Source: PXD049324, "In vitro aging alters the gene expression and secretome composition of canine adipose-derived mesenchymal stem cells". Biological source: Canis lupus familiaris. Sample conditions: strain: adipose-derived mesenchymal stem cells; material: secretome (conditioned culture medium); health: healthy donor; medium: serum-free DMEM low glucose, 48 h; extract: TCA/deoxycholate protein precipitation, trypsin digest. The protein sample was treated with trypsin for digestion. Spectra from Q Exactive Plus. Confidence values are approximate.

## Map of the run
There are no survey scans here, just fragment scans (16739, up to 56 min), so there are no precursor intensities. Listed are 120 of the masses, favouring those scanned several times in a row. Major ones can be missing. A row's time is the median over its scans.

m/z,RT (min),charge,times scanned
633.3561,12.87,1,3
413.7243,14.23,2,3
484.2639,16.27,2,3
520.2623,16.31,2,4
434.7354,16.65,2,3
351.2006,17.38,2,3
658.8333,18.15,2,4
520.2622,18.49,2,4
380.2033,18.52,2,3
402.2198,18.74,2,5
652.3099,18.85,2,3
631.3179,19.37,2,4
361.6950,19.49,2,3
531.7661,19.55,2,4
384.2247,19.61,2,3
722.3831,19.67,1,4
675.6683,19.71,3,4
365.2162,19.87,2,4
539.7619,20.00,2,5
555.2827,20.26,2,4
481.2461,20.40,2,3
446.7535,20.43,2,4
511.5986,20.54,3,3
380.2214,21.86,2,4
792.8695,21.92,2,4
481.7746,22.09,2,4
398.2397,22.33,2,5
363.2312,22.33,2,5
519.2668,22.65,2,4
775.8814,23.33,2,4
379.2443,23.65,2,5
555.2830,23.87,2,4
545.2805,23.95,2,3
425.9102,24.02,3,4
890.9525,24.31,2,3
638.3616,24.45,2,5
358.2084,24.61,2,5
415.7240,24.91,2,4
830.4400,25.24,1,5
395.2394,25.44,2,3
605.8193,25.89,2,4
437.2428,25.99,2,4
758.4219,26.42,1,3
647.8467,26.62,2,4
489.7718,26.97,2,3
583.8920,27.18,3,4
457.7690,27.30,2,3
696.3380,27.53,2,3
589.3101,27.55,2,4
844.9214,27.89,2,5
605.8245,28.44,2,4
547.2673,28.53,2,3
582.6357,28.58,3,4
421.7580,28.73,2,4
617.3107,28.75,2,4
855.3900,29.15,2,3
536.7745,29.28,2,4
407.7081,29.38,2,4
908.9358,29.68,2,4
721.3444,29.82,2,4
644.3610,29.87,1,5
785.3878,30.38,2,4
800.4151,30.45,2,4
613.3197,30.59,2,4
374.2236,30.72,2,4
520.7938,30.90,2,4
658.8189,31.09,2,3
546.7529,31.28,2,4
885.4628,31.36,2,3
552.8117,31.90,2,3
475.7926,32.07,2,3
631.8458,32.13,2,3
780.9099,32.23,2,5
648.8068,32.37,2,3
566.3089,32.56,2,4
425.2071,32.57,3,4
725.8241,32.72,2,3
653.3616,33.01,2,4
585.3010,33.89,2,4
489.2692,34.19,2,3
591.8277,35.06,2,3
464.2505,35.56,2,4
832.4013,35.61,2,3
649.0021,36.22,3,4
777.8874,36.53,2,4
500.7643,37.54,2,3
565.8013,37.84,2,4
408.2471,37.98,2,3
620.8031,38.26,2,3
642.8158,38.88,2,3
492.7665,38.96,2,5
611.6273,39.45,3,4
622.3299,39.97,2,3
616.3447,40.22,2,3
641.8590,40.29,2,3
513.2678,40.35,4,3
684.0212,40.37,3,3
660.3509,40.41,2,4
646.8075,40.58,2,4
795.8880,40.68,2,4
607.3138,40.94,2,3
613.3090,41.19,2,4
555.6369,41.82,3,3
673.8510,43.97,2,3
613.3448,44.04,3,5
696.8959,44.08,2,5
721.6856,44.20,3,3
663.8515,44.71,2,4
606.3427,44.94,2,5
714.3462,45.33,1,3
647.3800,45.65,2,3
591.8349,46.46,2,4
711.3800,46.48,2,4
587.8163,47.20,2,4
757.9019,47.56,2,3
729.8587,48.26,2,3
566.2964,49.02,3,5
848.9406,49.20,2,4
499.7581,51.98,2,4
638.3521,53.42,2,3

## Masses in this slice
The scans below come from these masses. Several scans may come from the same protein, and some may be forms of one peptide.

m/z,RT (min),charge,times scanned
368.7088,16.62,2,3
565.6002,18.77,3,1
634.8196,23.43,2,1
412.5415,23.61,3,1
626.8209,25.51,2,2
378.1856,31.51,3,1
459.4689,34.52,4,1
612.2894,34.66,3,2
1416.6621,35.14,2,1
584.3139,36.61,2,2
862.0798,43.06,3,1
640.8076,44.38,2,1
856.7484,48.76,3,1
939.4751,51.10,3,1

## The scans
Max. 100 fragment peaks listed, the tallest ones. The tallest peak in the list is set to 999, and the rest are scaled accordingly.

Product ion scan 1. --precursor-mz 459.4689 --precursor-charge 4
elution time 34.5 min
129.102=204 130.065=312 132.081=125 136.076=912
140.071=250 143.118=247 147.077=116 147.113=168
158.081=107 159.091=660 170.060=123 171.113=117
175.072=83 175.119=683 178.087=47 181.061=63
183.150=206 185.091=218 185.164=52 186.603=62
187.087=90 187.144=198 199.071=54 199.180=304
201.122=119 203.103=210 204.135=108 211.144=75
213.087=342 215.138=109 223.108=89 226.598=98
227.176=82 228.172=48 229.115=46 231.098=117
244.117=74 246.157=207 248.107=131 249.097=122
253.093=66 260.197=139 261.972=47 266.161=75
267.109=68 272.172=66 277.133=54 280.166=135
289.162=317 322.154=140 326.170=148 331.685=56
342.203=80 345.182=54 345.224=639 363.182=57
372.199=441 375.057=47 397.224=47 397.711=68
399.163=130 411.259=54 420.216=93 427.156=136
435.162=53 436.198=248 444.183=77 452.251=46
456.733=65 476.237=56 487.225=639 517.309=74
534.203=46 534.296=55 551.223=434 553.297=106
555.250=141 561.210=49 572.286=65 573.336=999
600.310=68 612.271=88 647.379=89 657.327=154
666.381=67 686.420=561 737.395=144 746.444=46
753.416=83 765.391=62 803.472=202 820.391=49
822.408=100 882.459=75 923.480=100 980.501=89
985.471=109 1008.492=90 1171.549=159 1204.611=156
Top hit: SSDHKPIWYGLDM[+15.9949]NR
Chance of being right: 99%
Runners-up: none
Labelled peaks: 136.08 (imm(Y)) | 175.12 (y1) | 159.09 (imm(W)) | 487.23 (y4-CH4SO) | 372.20 (y3-CH4SO) | 551.22 (y4) | 289.16 (y2) | 436.20 (y3) | 1171.55 (b10) | 657.33 (y6-CH4SO) | 737.40 (a7) | 555.25 (b5) | 427.16 (b4) | 399.16 (a4) | 147.08 (a2) | 175.07 (b2) | 600.31 (y5-CH4SO) | 267.11 (y4-H2O(2+)) | 765.39 (b7) | 476.24 (b8(2+)) | 820.39 (y7-CH4SO) | 397.22 (int(PIW)) | 534.20 (y4-NH3)
Likely interfering peptide: YSITFTGK (2+, m/z 458.74): 147.11 (y1) | 204.14 (y2) | 452.25 (y4) | 553.30 (y5) | 666.38 (y6) | 753.42 (y7)

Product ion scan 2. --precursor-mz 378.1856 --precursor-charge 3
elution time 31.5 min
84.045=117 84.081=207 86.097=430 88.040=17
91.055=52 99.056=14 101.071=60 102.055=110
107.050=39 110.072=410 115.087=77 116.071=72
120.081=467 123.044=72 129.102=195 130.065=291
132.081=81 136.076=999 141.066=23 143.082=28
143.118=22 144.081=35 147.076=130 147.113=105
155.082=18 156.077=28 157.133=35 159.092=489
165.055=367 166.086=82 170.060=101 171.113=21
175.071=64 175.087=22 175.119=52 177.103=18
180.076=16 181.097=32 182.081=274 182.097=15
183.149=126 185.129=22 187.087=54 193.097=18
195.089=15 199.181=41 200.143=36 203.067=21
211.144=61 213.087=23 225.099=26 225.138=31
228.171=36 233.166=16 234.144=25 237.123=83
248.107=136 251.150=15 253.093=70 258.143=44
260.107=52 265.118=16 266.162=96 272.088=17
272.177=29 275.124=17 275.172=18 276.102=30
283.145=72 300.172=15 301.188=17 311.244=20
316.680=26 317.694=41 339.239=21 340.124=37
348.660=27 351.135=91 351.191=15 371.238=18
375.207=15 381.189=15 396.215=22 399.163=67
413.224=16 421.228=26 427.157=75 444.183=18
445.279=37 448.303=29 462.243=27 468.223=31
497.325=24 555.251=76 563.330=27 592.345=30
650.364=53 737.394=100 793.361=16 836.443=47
Top hit: SSDHKPIWY
Chance of being right: 50%
Runners-up: none
Labelled peaks: 136.08 (imm(Y)) | 159.09 (imm(W)) | 86.10 (imm(L/I)) | 110.07 (imm(H)) | 182.08 (y1) | 84.08 (imm(K-NH3)) | 147.08 (a2) | 555.25 (b5) | 427.16 (b4) | 399.16 (a4) | 175.07 (b2) | 340.12 (int(SDH)) | 468.22 (int(SDHK)) | 339.24 (int(KPI)) | 88.04 (imm(D)) | 272.09 (b3-H2O) | 381.19 (int(DHK))

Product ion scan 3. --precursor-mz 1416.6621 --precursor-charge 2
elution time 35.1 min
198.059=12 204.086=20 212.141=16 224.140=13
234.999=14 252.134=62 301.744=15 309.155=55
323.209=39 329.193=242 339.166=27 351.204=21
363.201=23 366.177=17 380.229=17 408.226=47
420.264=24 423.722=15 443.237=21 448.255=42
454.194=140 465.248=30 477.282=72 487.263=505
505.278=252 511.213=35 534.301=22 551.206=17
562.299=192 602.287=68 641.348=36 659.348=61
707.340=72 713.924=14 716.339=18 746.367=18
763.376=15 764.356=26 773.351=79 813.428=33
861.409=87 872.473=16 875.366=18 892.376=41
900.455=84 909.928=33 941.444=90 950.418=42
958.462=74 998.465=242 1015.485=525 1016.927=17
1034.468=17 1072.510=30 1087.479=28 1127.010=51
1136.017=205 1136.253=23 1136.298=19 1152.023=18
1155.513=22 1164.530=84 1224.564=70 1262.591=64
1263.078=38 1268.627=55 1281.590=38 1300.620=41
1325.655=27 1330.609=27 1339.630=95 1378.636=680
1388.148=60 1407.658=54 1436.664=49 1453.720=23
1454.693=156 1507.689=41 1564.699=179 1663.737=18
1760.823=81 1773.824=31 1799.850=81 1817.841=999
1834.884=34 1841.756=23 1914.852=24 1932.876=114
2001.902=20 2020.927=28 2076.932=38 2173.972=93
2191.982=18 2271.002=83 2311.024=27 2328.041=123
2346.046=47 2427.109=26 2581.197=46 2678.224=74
Top hit: GPPGPVGPPGSN[+0.9840]GPVGEPGPEGPAGNDGTPGR
Chance of being right: 99%
Runners-up: none
Labelled peaks: 1817.84 (y20) | 1378.64 (y15) | 1015.49 (b12) | 487.26 (y5) | 505.28 (b6) | 998.47 (y11) | 329.19 (y3) | 1136.02 (y25(2+)) | 562.30 (b7) | 1564.70 (y17) | 1454.69 (b17) | 454.19 (int(PPGSN[+0.9840])) | 2328.04 (y26) | 1932.88 (y21) | 1339.63 (y30(2+)) | 2173.97 (y24) | 941.44 (y10) | 900.46 (b11) | 1164.53 (y26(2+)) | 2271.00 (y25) | 1799.85 (y20-H2O) | 1760.82 (y19) | 773.35 (y8) | 2678.22 (y30) | 477.28 (a6) | 1224.56 (y13) | 602.29 (y6) | 1262.59 (y28(2+)) | 252.13 (b3) | 659.35 (b8) | 1388.15 (y31(2+)) | 309.16 (b4) | 1268.63 (b15) | 1407.66 (p-H2O(2+)) | 1127.01 (y25-H2O(2+)) | 1436.66 (b17-H2O) | 408.23 (int(PGPVG)) | 2346.05 (b27) | 2581.20 (y29) | 448.26 (int(PPGPV)) | 1507.69 (y16) | 2076.93 (y23) | 1281.59 (y14) | 641.35 (b8-H2O) | 511.21 (int(PPGSN[+0.9840]G)) | 1834.88 (b21) | 813.43 (b10) | 1072.51 (b13) | 1087.48 (y24(2+)) | 339.17 (int(PPGS)) | 1325.66 (b16) | 2311.02 (y26-NH3) | 1330.61 (y30-H2O(2+)) | 2427.11 (y27) | 1914.85 (y21-H2O) | 534.30 (a7) | 1155.51 (y26-H2O(2+)) | 351.20 (int(PGPV)) | 2001.90 (y22-H2O) | 1663.74 (y18) | 716.34 (y7) | 224.14 (a3)

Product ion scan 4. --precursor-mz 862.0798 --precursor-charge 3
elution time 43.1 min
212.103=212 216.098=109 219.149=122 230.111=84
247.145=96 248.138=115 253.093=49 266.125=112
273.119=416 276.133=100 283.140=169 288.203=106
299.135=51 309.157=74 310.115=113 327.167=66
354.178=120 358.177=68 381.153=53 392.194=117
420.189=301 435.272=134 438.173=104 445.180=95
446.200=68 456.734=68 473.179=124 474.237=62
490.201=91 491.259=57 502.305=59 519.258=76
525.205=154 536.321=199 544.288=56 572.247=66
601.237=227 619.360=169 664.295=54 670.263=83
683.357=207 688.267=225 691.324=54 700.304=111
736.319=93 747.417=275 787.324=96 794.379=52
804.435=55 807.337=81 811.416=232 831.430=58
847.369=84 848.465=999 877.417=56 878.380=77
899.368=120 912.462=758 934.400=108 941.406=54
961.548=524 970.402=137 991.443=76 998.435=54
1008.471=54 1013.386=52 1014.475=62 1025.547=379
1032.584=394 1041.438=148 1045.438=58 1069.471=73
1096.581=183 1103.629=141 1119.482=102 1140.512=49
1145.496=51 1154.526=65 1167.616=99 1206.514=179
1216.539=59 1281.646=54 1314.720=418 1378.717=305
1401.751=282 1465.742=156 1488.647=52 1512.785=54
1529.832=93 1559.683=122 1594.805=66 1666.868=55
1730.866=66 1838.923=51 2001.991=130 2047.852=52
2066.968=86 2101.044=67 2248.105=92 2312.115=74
Top hit: GSQFVYGDHQSPNAAITQM[+15.9949]TFLR
Chance of being right: 99%
Runners-up: none
Labelled peaks: 848.47 (y7-CH4SO) | 912.46 (y7) | 961.55 (y8-CH4SO) | 1314.72 (y12-CH4SO) | 273.12 (b3) | 1032.58 (y9-CH4SO) | 1025.55 (y8) | 1378.72 (y12) | 420.19 (b4) | 1401.75 (y13-CH4SO) | 747.42 (y6-CH4SO) | 811.42 (y6) | 683.36 (y5) | 536.32 (y4) | 1096.58 (y9) | 1206.51 (b11) | 619.36 (y5-CH4SO) | 283.14 (int(PNA)) | 1465.74 (y13) | 1103.63 (y10-CH4SO) | 435.27 (y3) | 2001.99 (y18-CH4SO) | 473.18 (int(YGDH)) | 1559.68 (b15) | 354.18 (int(PNAA)) | 392.19 (a4) | 310.12 (int(GDH)) | 700.30 (b13-H2O(2+)) | 288.20 (y2) | 438.17 (int(GDHQ)) | 1119.48 (b10) | 1167.62 (y10) | 736.32 (b14-NH3(2+)) | 2248.11 (y20-CH4SO) | 519.26 (b5) | 2312.12 (y20) | 456.73 (y7(2+)) | 2101.04 (y19-CH4SO) | 1730.87 (y15) | 491.26 (a5) | 1666.87 (y15-CH4SO) | 1281.65 (y11) | 381.15 (int(DHQ)) | 1488.65 (b14) | 794.38 (y6-NH3) | 299.14 (int(SPN)) | 1838.92 (y17-CH4SO) | 1140.51 (b21-NH3(2+))

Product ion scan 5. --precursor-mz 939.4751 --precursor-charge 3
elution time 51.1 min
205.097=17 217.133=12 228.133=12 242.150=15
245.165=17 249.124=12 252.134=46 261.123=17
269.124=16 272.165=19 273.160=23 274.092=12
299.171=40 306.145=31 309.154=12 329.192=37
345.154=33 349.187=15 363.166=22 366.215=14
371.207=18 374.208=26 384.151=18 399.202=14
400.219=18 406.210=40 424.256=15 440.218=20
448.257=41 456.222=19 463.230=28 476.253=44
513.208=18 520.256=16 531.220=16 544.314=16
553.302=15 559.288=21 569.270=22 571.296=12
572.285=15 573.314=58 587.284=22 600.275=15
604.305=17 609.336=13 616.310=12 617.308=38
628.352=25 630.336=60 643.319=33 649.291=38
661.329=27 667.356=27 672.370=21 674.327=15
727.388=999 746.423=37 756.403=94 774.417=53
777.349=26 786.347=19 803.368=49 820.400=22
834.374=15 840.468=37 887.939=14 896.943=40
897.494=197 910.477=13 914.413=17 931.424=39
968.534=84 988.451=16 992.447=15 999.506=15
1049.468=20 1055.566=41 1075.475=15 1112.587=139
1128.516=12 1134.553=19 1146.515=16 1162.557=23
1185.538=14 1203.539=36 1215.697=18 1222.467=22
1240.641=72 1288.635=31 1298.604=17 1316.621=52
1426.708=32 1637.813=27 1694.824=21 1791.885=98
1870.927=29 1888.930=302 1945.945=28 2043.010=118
Top hit: GFTGLQGLPGPPGPNGEQGSAGIPGPFGPR
Chance of being right: 99%
Runners-up: none
Labelled peaks: 727.39 (y7) | 1888.93 (y20) | 897.49 (y9) | 1112.59 (y12) | 2043.01 (y22) | 1791.89 (y19) | 756.40 (b8-H2O) | 968.53 (y10) | 1240.64 (y13) | 630.34 (y6) | 573.31 (y5) | 774.42 (b8) | 252.13 (int(PGP)) | 476.25 (b5) | 1055.57 (y11) | 448.26 (a5) | 299.17 (int(GLQ)) | 406.21 (int(PGPPG)) | 329.19 (y3) | 840.47 (y8) | 746.42 (a8) | 643.32 (b7-H2O) | 345.15 (b4-H2O) | 1426.71 (y15) | 306.15 (b3) | 1870.93 (y20-H2O) | 1945.95 (y21) | 463.23 (int(PPGPN)) | 1637.81 (y17) | 661.33 (b7) | 363.17 (b4) | 587.28 (b6-NH3) | 1694.82 (y18) | 456.22 (int(PGPFG)) | 400.22 (int(TGLQ)) | 205.10 (b2) | 604.31 (b6) | 269.12 (int(GPN)) | 242.15 (int(LQ)) | 349.19 (int(PGPP)) | 399.20 (int(PGPF)) | 887.94 (y19-NH3(2+)) | 910.48 (b10-H2O) | 309.15 (int(GPPG)) | 249.12 (int(FT))

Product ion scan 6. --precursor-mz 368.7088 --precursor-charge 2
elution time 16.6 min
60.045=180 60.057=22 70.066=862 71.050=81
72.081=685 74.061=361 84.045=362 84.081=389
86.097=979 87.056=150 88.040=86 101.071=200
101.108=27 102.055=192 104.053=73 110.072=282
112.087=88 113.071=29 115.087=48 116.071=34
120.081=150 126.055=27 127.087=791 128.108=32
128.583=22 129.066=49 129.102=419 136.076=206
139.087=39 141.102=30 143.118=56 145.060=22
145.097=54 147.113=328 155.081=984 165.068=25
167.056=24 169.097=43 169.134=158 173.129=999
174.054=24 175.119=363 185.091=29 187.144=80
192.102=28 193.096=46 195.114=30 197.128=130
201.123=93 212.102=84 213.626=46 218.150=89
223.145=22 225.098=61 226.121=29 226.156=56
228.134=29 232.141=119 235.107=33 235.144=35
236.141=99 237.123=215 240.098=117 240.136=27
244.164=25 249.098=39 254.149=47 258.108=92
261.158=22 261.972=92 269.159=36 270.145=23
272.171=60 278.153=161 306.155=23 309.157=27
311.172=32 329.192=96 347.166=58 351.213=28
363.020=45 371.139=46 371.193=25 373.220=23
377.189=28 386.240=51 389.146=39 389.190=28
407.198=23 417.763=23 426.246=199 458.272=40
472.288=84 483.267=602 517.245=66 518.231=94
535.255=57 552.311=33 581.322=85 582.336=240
Top hit: GPVGPPGR
Chance of being right: 99%
Runners-up: none
Labelled peaks: 155.08 (b2) | 70.07 (imm(P)) | 127.09 (a2) | 72.08 (imm(V)) | 483.27 (y5) | 175.12 (y1) | 582.34 (y6) | 426.25 (y4) | 232.14 (y2) | 236.14 (b3-H2O) | 329.19 (y3) | 112.09 (imm(R-NH3)) | 226.16 (a3) | 254.15 (b3) | 213.63 (y4(2+)) | 311.17 (b4) | 309.16 (int(GPPG))

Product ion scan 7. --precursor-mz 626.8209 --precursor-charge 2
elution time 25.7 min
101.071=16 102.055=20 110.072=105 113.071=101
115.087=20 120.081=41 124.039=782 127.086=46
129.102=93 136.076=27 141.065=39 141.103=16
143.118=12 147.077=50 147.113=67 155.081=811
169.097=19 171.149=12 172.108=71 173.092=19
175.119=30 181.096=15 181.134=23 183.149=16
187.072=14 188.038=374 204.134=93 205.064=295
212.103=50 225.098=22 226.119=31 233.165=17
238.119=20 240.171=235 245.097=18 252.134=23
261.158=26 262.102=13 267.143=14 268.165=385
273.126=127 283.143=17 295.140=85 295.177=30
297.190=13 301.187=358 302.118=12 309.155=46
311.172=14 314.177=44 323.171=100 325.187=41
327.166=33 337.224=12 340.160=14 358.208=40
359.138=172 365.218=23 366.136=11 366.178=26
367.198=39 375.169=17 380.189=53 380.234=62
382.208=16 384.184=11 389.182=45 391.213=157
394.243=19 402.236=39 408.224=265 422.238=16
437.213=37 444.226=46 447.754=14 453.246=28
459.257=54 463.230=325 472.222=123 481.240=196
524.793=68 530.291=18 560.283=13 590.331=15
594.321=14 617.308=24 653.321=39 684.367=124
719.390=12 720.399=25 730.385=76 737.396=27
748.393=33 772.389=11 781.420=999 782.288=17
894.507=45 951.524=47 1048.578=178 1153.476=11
Top hit: GM[+15.9949]PGLPGPAGTPGK
Chance of being right: 99%
Runners-up: none
Labelled peaks: 781.42 (y9) | 268.17 (int(PGL)) | 301.19 (y3) | 205.06 (b2) | 408.22 (b5-CH4SO) | 481.24 (int(PGPAGT)) | 1048.58 (y12) | 359.14 (b4) | 391.21 (y9(2+)) | 684.37 (y8) | 472.22 (b5) | 323.17 (int(PGPA)) | 204.13 (y2) | 129.10 (y1-H2O) | 295.14 (b4-CH4SO) | 730.39 (b9-CH4SO) | 524.79 (y12(2+)) | 147.11 (y1) | 459.26 (y5) | 951.52 (y11) | 444.23 (a5) | 894.51 (y10) | 314.18 (y7(2+)) | 325.19 (int(GLPG)) | 141.07 (b2-CH4SO) | 402.24 (y4) | 327.17 (int(PAGT)) | 226.12 (int(GPA)) | 365.22 (int(PGLP)) | 252.13 (int(PGP)) | 238.12 (b3-CH4SO) | 530.29 (y6) | 422.24 (int(PGLPG)) | 382.21 (y9-H2O(2+)) | 447.75 (y10(2+)) | 302.12 (b3)

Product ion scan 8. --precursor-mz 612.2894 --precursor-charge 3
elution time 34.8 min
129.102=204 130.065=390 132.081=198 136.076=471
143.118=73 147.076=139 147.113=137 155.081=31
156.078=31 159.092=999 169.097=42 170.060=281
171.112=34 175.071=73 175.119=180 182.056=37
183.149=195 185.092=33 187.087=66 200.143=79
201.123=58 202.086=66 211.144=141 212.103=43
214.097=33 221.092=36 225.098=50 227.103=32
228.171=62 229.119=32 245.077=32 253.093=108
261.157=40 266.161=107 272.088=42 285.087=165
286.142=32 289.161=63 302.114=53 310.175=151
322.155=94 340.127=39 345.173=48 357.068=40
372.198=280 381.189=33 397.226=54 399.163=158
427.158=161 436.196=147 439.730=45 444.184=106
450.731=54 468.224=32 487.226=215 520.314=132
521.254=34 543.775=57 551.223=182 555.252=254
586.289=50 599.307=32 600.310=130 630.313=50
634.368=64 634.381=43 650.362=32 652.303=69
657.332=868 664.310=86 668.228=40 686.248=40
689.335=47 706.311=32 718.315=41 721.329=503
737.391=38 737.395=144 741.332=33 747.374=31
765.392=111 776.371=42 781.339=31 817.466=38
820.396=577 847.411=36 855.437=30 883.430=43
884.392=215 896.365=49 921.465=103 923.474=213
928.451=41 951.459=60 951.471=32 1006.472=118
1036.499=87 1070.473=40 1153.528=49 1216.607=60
Same neutral mass as scan 1, at another charge and at about the same time. Recurring here: scan 1's b2, b4, b5, b7, y1, y2, y3 and y4.
Top hit: SSDHKPIWYGLDM[+15.9949]NR
Chance of being right: 99%
Runners-up: none
Labelled peaks: 159.09 (imm(W)) | 657.33 (y6-CH4SO) | 820.40 (y7-CH4SO) | 721.33 (y6) | 136.08 (imm(Y)) | 372.20 (y3-CH4SO) | 555.25 (b5) | 487.23 (y4-CH4SO) | 884.39 (y7) | 923.47 (a8) | 551.22 (y4) | 175.12 (y1) | 427.16 (b4) | 399.16 (a4) | 436.20 (y3) | 737.40 (a7) | 147.08 (a2) | 600.31 (y5-CH4SO) | 1006.47 (y8-CH4SO) | 765.39 (b7) | 664.31 (y5) | 175.07 (b2) | 652.30 (b6) | 289.16 (y2) | 1216.61 (y10-CH4SO) | 397.23 (int(PIW)) | 272.09 (b3-H2O) | 1070.47 (y8) | 340.13 (int(SDH)) | 381.19 (int(DHK)) | 951.47 (b8) | 747.37 (b7-H2O)

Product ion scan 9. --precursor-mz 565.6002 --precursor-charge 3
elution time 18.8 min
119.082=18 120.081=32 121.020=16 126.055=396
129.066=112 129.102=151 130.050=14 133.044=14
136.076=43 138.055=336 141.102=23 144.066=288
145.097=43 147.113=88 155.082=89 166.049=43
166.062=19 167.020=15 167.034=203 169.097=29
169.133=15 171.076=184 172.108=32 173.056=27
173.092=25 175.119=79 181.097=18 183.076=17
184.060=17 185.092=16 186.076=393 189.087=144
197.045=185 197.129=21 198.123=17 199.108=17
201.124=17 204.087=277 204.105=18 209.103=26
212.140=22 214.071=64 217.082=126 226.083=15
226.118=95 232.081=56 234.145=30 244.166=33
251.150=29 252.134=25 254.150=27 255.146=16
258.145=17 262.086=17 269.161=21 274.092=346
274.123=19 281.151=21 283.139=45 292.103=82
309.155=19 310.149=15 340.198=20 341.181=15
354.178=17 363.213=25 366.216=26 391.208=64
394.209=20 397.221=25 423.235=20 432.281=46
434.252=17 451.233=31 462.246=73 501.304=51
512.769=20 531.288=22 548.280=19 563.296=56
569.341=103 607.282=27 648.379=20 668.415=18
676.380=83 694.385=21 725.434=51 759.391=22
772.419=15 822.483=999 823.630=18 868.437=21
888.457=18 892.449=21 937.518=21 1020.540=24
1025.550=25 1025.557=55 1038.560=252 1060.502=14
Top hit: TDPGVHATLK with O-linked sugar of composition HexNAc1Hex1NeuAc1 (+656.228 Da) (unlocalised)
Chance of being right: 90%
Runners-up: none
Labelled peaks: 822.48 (y8) | 186.08 (HexNAc-H2O) | 274.09 (NeuAc-H2O) | 138.06 (HexNAc fragment) | 144.07 (HexNAc fragment) | 204.09 (HexNAc) | 1038.56 (Y0) | 129.10 (y1-H2O) | 189.09 (a2) | 217.08 (b2) | 569.34 (y5) | 155.08 (int(PG)) | 147.11 (y1) | 292.10 (NeuAc) | 462.25 (int(PGVHA)) | 391.21 (int(PGVH)) | 563.30 (int(PGVHAT)) | 725.43 (y7) | 432.28 (y4) | 145.10 (int(AT-CO)) | 607.28 (b6) | 254.15 (int(PGV)) | 209.10 (int(HA)) | 363.21 (y7(2+)) | 173.09 (int(AT)) | 892.45 (b9) | 937.52 (y9) | 423.24 (int(HATL)) | 668.42 (y6) | 310.15 (int(HAT))

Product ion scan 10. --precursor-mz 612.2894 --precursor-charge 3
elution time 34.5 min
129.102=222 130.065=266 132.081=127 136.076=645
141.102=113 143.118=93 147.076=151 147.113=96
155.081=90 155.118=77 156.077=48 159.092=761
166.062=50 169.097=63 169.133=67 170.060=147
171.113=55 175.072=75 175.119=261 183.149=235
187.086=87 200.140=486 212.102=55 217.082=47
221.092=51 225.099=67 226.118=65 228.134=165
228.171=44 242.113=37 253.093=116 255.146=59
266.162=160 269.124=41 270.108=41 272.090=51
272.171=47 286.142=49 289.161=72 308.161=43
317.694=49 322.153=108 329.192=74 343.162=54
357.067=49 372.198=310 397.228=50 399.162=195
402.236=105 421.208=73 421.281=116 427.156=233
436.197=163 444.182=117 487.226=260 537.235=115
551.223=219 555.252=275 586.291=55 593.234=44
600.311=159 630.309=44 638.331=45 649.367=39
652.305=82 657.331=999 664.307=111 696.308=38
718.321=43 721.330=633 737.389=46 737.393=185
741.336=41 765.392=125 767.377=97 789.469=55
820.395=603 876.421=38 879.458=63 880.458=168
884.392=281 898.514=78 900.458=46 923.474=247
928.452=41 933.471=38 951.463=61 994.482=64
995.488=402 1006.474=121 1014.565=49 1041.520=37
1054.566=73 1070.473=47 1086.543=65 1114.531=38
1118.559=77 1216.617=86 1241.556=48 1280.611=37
The same precursor as scan 8 and at about the same time. Shared peaks include that scan's y1, y2, y3, y4, y5, y6, y7 and y8.
Top hit: SSDHKPIWYGLDM[+15.9949]NR
Chance of being right: 99%
Runners-up: none
Labelled peaks: 657.33 (y6-CH4SO) | 159.09 (imm(W)) | 136.08 (imm(Y)) | 721.33 (y6) | 820.40 (y7-CH4SO) | 372.20 (y3-CH4SO) | 884.39 (y7) | 555.25 (b5) | 175.12 (y1) | 487.23 (y4-CH4SO) | 923.47 (a8) | 427.16 (b4) | 551.22 (y4) | 399.16 (a4) | 737.39 (a7) | 436.20 (y3) | 600.31 (y5-CH4SO) | 147.08 (a2) | 765.39 (b7) | 1006.47 (y8-CH4SO) | 664.31 (y5) | 1216.62 (y10-CH4SO) | 652.31 (b6) | 175.07 (b2) | 289.16 (y2) | 1086.54 (a9) | 951.46 (b8) | 272.09 (b3-H2O) | 286.14 (int(GLD)) | 1070.47 (y8) | 269.12 (b5-H2O(2+)) | 1114.53 (b9) | 1280.61 (y10)

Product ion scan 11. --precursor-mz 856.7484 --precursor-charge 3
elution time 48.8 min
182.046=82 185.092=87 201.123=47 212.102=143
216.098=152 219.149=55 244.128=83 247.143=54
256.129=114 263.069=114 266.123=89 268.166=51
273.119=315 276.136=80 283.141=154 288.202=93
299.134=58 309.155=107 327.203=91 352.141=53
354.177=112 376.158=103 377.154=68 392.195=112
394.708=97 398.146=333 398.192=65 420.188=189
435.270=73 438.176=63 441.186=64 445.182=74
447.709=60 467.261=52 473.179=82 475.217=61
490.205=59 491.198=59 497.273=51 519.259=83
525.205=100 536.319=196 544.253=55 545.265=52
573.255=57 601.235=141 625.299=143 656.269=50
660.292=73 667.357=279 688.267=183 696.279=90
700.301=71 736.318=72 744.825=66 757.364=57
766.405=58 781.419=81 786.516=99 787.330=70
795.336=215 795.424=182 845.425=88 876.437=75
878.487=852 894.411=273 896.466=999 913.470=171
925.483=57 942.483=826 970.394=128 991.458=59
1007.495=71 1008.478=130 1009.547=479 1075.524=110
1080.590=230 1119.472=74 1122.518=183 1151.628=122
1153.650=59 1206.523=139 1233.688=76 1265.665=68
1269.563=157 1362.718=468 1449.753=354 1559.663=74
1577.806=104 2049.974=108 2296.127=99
Compared with scan 4, this peptide measures about 15.99 Da lighter. The peaks in common include that scan's b4, b5, b10, b11, b15, y2, y3 and y4. Moved by the same mass: that scan's y5 to 667.36, y6 to 795.42, y7 to 896.47, y8 to 1009.55, y9 to 1080.59.
Top hit: GSQFVYGDHQSPNAAITQMTFLR
Chance of being right: 99%
Runners-up: none
Labelled peaks: 896.47 (y7) | 1009.55 (y8) | 1362.72 (y12) | 1449.75 (y13) | 273.12 (b3) | 667.36 (y5) | 1080.59 (y9) | 536.32 (y4) | 420.19 (b4) | 795.42 (y6) | 283.14 (int(PNA)) | 1206.52 (b11) | 1151.63 (y10) | 354.18 (int(PNAA)) | 392.20 (a4) | 2049.97 (y18) | 1577.81 (y14) | 2296.13 (y20) | 288.20 (y2) | 519.26 (b5) | 473.18 (int(YGDH)) | 1119.47 (b10) | 1559.66 (b15) | 435.27 (y3) | 736.32 (b14-NH3(2+)) | 700.30 (b13-H2O(2+)) | 1265.67 (y11) | 744.83 (b14(2+)) | 438.18 (int(GDHQ)) | 299.13 (int(SPN)) | 467.26 (int(PNAAI))

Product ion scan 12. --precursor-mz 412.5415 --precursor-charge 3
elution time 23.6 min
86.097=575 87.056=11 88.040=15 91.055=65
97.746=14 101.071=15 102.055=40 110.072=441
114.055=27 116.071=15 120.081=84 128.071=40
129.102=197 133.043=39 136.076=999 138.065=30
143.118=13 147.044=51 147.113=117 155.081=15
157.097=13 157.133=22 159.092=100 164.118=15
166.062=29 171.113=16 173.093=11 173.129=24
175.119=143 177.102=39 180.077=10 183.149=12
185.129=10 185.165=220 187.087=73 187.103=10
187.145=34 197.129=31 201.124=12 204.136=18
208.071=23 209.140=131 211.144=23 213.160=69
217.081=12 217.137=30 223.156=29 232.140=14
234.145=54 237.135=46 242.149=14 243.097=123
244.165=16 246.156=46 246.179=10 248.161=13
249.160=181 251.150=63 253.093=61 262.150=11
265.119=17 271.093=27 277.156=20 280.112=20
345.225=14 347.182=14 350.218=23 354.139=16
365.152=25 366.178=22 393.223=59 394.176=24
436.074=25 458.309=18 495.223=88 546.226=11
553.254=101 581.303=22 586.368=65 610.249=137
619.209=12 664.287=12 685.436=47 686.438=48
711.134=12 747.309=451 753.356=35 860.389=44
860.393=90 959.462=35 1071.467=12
Top hit: YIVLHDTC[+57.0215]SK
Chance of being right: 99%
Runners-up: none
Labelled peaks: 136.08 (imm(Y)) | 86.10 (imm(L/I)) | 747.31 (y6) | 110.07 (imm(H)) | 185.17 (int(IV-CO)) | 129.10 (y1-H2O) | 249.16 (a2) | 610.25 (y5) | 147.11 (y1) | 860.39 (y7) | 495.22 (y4) | 213.16 (int(IV)) | 251.15 (int(LH)) | 253.09 (int(HD)) | 234.15 (y2) | 133.04 (imm(C(cam))) | 959.46 (y8) | 223.16 (int(LH-CO)) | 365.15 (y6-H2O(2+)) | 394.18 (y3) | 350.22 (int(VLH)) | 366.18 (int(LHD)) | 277.16 (b2) | 354.14 (int(HDT)) | 88.04 (imm(D)) | 217.08 (int(DT))

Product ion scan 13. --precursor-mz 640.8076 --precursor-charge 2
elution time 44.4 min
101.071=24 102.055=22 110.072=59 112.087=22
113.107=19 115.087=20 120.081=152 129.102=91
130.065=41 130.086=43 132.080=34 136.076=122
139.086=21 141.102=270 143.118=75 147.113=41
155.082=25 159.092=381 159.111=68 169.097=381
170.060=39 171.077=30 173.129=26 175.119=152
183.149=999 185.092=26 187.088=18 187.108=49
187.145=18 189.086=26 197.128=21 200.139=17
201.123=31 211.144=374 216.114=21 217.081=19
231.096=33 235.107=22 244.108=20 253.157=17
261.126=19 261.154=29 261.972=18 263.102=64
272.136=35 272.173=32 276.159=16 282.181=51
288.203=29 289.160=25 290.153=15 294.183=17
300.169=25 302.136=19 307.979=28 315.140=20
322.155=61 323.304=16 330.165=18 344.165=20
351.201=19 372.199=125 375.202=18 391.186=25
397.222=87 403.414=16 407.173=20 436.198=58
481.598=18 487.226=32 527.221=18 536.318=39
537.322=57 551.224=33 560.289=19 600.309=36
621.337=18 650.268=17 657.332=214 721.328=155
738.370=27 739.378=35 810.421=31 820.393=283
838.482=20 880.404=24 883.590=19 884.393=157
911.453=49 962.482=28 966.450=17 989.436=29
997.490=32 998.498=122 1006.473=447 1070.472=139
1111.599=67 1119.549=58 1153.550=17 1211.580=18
Compared with scan 8, this peptide measures about 554.25 Da lighter. Recurring here: that scan's y1, y2, y3, y4, y6, y7 and y8. Shifted by that mass: scan 8's b7 to 211.14 (b2 here), b8 to 397.22 (b3 here).
Top hit: PIWYGLDM[+15.9949]NR
Chance of being right: 99%
Runners-up: none
Labelled peaks: 183.15 (a2) | 1006.47 (y8-CH4SO) | 159.09 (imm(W)) | 211.14 (b2) | 820.39 (y7-CH4SO) | 657.33 (y6-CH4SO) | 884.39 (y7) | 721.33 (y6) | 175.12 (y1) | 1070.47 (y8) | 372.20 (y3-CH4SO) | 136.08 (imm(Y)) | 397.22 (b3) | 436.20 (y3) | 600.31 (y5-CH4SO) | 272.14 (y2-NH3) | 551.22 (y4) | 487.23 (y4-CH4SO) | 289.16 (y2) | 112.09 (imm(R-NH3)) | 407.17 (int(WYG)) | 560.29 (b4) | 527.22 (y8-NH3(2+))

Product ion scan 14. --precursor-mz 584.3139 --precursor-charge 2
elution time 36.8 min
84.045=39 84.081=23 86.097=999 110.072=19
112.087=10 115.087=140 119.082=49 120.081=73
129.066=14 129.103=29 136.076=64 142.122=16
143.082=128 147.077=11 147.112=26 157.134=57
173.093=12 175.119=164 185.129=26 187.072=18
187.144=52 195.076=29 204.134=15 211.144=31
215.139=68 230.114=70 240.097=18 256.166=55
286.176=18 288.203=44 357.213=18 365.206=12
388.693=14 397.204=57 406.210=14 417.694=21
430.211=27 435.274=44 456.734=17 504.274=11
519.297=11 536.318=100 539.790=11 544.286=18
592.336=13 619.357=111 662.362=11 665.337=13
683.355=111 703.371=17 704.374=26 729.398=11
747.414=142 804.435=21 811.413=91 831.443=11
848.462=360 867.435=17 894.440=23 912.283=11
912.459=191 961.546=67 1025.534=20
Relative to scan 4, the neutral mass is about 1416.60 Da lighter. Shared peaks include scan 4's y2, y3, y4, y5, y6, y7 and y7(2+). Shifted by that mass: that scan's b15 to 143.08 (b2 here).
Top hit: AAITQM[+15.9949]TFLR
Chance of being right: 99%
Runners-up: none
Labelled peaks: 86.10 (imm(L/I)) | 848.46 (y7-CH4SO) | 912.46 (y7) | 175.12 (y1) | 747.41 (y6-CH4SO) | 115.09 (a2) | 143.08 (b2) | 683.36 (y5) | 619.36 (y5-CH4SO) | 536.32 (y4) | 811.41 (y6) | 120.08 (imm(F)) | 230.11 (int(TQ)) | 215.14 (int(IT)) | 961.55 (y8-CH4SO) | 397.20 (y6-H2O(2+)) | 157.13 (int(AI-CO)) | 256.17 (b3) | 187.14 (int(IT-CO)) | 435.27 (y3) | 288.20 (y2) | 84.05 (imm(Q-NH3)) | 185.13 (int(AI)) | 286.18 (int(AIT)) | 357.21 (b4) | 456.73 (y7(2+)) | 406.21 (y6(2+)) | 519.30 (y4-NH3) | 539.79 (y9-H2O(2+)) | 504.27 (y8-H2O(2+)) | 112.09 (imm(R-NH3))

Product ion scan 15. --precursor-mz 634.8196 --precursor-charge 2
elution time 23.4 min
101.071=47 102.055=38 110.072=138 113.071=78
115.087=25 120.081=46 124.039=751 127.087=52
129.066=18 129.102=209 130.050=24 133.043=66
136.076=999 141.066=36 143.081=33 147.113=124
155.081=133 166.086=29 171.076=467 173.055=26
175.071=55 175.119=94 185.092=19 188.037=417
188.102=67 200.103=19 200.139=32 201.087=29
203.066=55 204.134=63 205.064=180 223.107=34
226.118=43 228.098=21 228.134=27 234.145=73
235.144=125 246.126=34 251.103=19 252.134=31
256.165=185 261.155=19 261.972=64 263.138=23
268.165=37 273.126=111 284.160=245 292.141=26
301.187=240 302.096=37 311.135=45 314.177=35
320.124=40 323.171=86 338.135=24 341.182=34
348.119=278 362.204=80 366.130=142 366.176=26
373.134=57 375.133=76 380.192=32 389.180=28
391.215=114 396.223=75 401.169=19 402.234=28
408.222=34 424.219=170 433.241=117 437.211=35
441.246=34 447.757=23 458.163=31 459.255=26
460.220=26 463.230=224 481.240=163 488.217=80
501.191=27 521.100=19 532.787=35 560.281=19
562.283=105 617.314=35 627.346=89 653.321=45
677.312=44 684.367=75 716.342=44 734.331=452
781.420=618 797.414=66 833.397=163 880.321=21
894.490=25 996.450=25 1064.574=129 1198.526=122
Compared with scan 7, this peptide measures about 16.00 Da heavier. Shared peaks include scan 7's y3, y4, y5, y7(2+), y8, y9, y9(2+) and y10(2+). Moved by the same mass, divided by the ion's charge: scan 7's b4 to 375.13, b5 to 488.22, y12 to 1064.57, y12(2+) to 532.79.
Top hit: GM[+15.9949]P[+15.9949]GLPGPAGTPGK
Chance of being right: 75%
Runners-up: none
Labelled peaks: 781.42 (y9) | 284.16 (y3-NH3) | 301.19 (y3) | 129.10 (y1-H2O) | 205.06 (b2) | 424.22 (b5-CH4SO) | 481.24 (int(PGPAGT)) | 1064.57 (y12) | 147.11 (y1) | 391.22 (y9(2+)) | 627.35 (y7) | 323.17 (int(PGPA)) | 488.22 (b5) | 375.13 (b4) | 684.37 (y8) | 204.13 (y2) | 311.14 (b4-CH4SO) | 226.12 (int(GPA)) | 268.17 (int(GLP)) | 141.07 (b2-CH4SO) | 532.79 (y12(2+)) | 314.18 (y7(2+)) | 441.25 (y5-H2O) | 380.19 (int(PGPAG)) | 252.13 (int(PGP)) | 402.23 (y4) | 459.26 (y5) | 460.22 (a5) | 447.76 (y10(2+))

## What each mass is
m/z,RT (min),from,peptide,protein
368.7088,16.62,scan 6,GPVGPPGR,COL5A2
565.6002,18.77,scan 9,TDPGVHATLK with O-linked sugar of composition HexNAc1Hex1NeuAc1 (+656.228 Da); the site is not settled,COL5A2
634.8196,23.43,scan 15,GM[+15.9949]P[+15.9949]GLPGPAGTPGK (uncertain),"COL5A2, if the peptide is right"
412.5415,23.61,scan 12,YIVLHDTC[+57.0215]SK,COL5A2
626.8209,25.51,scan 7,GM[+15.9949]PGLPGPAGTPGK,COL5A2
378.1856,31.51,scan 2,SSDHKPIWY (only a guess),"COL5A2, if the peptide is right"
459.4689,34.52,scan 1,SSDHKPIWYGLDM[+15.9949]NR,COL5A2
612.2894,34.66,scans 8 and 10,SSDHKPIWYGLDM[+15.9949]NR,COL5A2
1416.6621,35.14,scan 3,GPPGPVGPPGSN[+0.9840]GPVGEPGPEGPAGNDGTPGR,COL5A2
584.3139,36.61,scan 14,AAITQM[+15.9949]TFLR,COL5A2
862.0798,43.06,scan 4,GSQFVYGDHQSPNAAITQM[+15.9949]TFLR,COL5A2
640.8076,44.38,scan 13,PIWYGLDM[+15.9949]NR,COL5A2
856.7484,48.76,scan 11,GSQFVYGDHQSPNAAITQMTFLR,COL5A2
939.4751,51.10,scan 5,GFTGLQGLPGPPGPNGEQGSAGIPGPFGPR,COL5A2

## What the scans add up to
- Scans 1, 3, 4, 5, 6, 7, 8, 9, 10, 11, 12, 13 and 14: 10 peptides of Collagen type V alpha 2 chain (COL5A2, A0A8C0N620). These scans cover residues 1005-1018, 1029-1060, 1107-1114, 1146-1175, 1264-1273, 1354-1391 and 1443-1452 of its 1499 residues. Scans 2 and 15 may belong here too.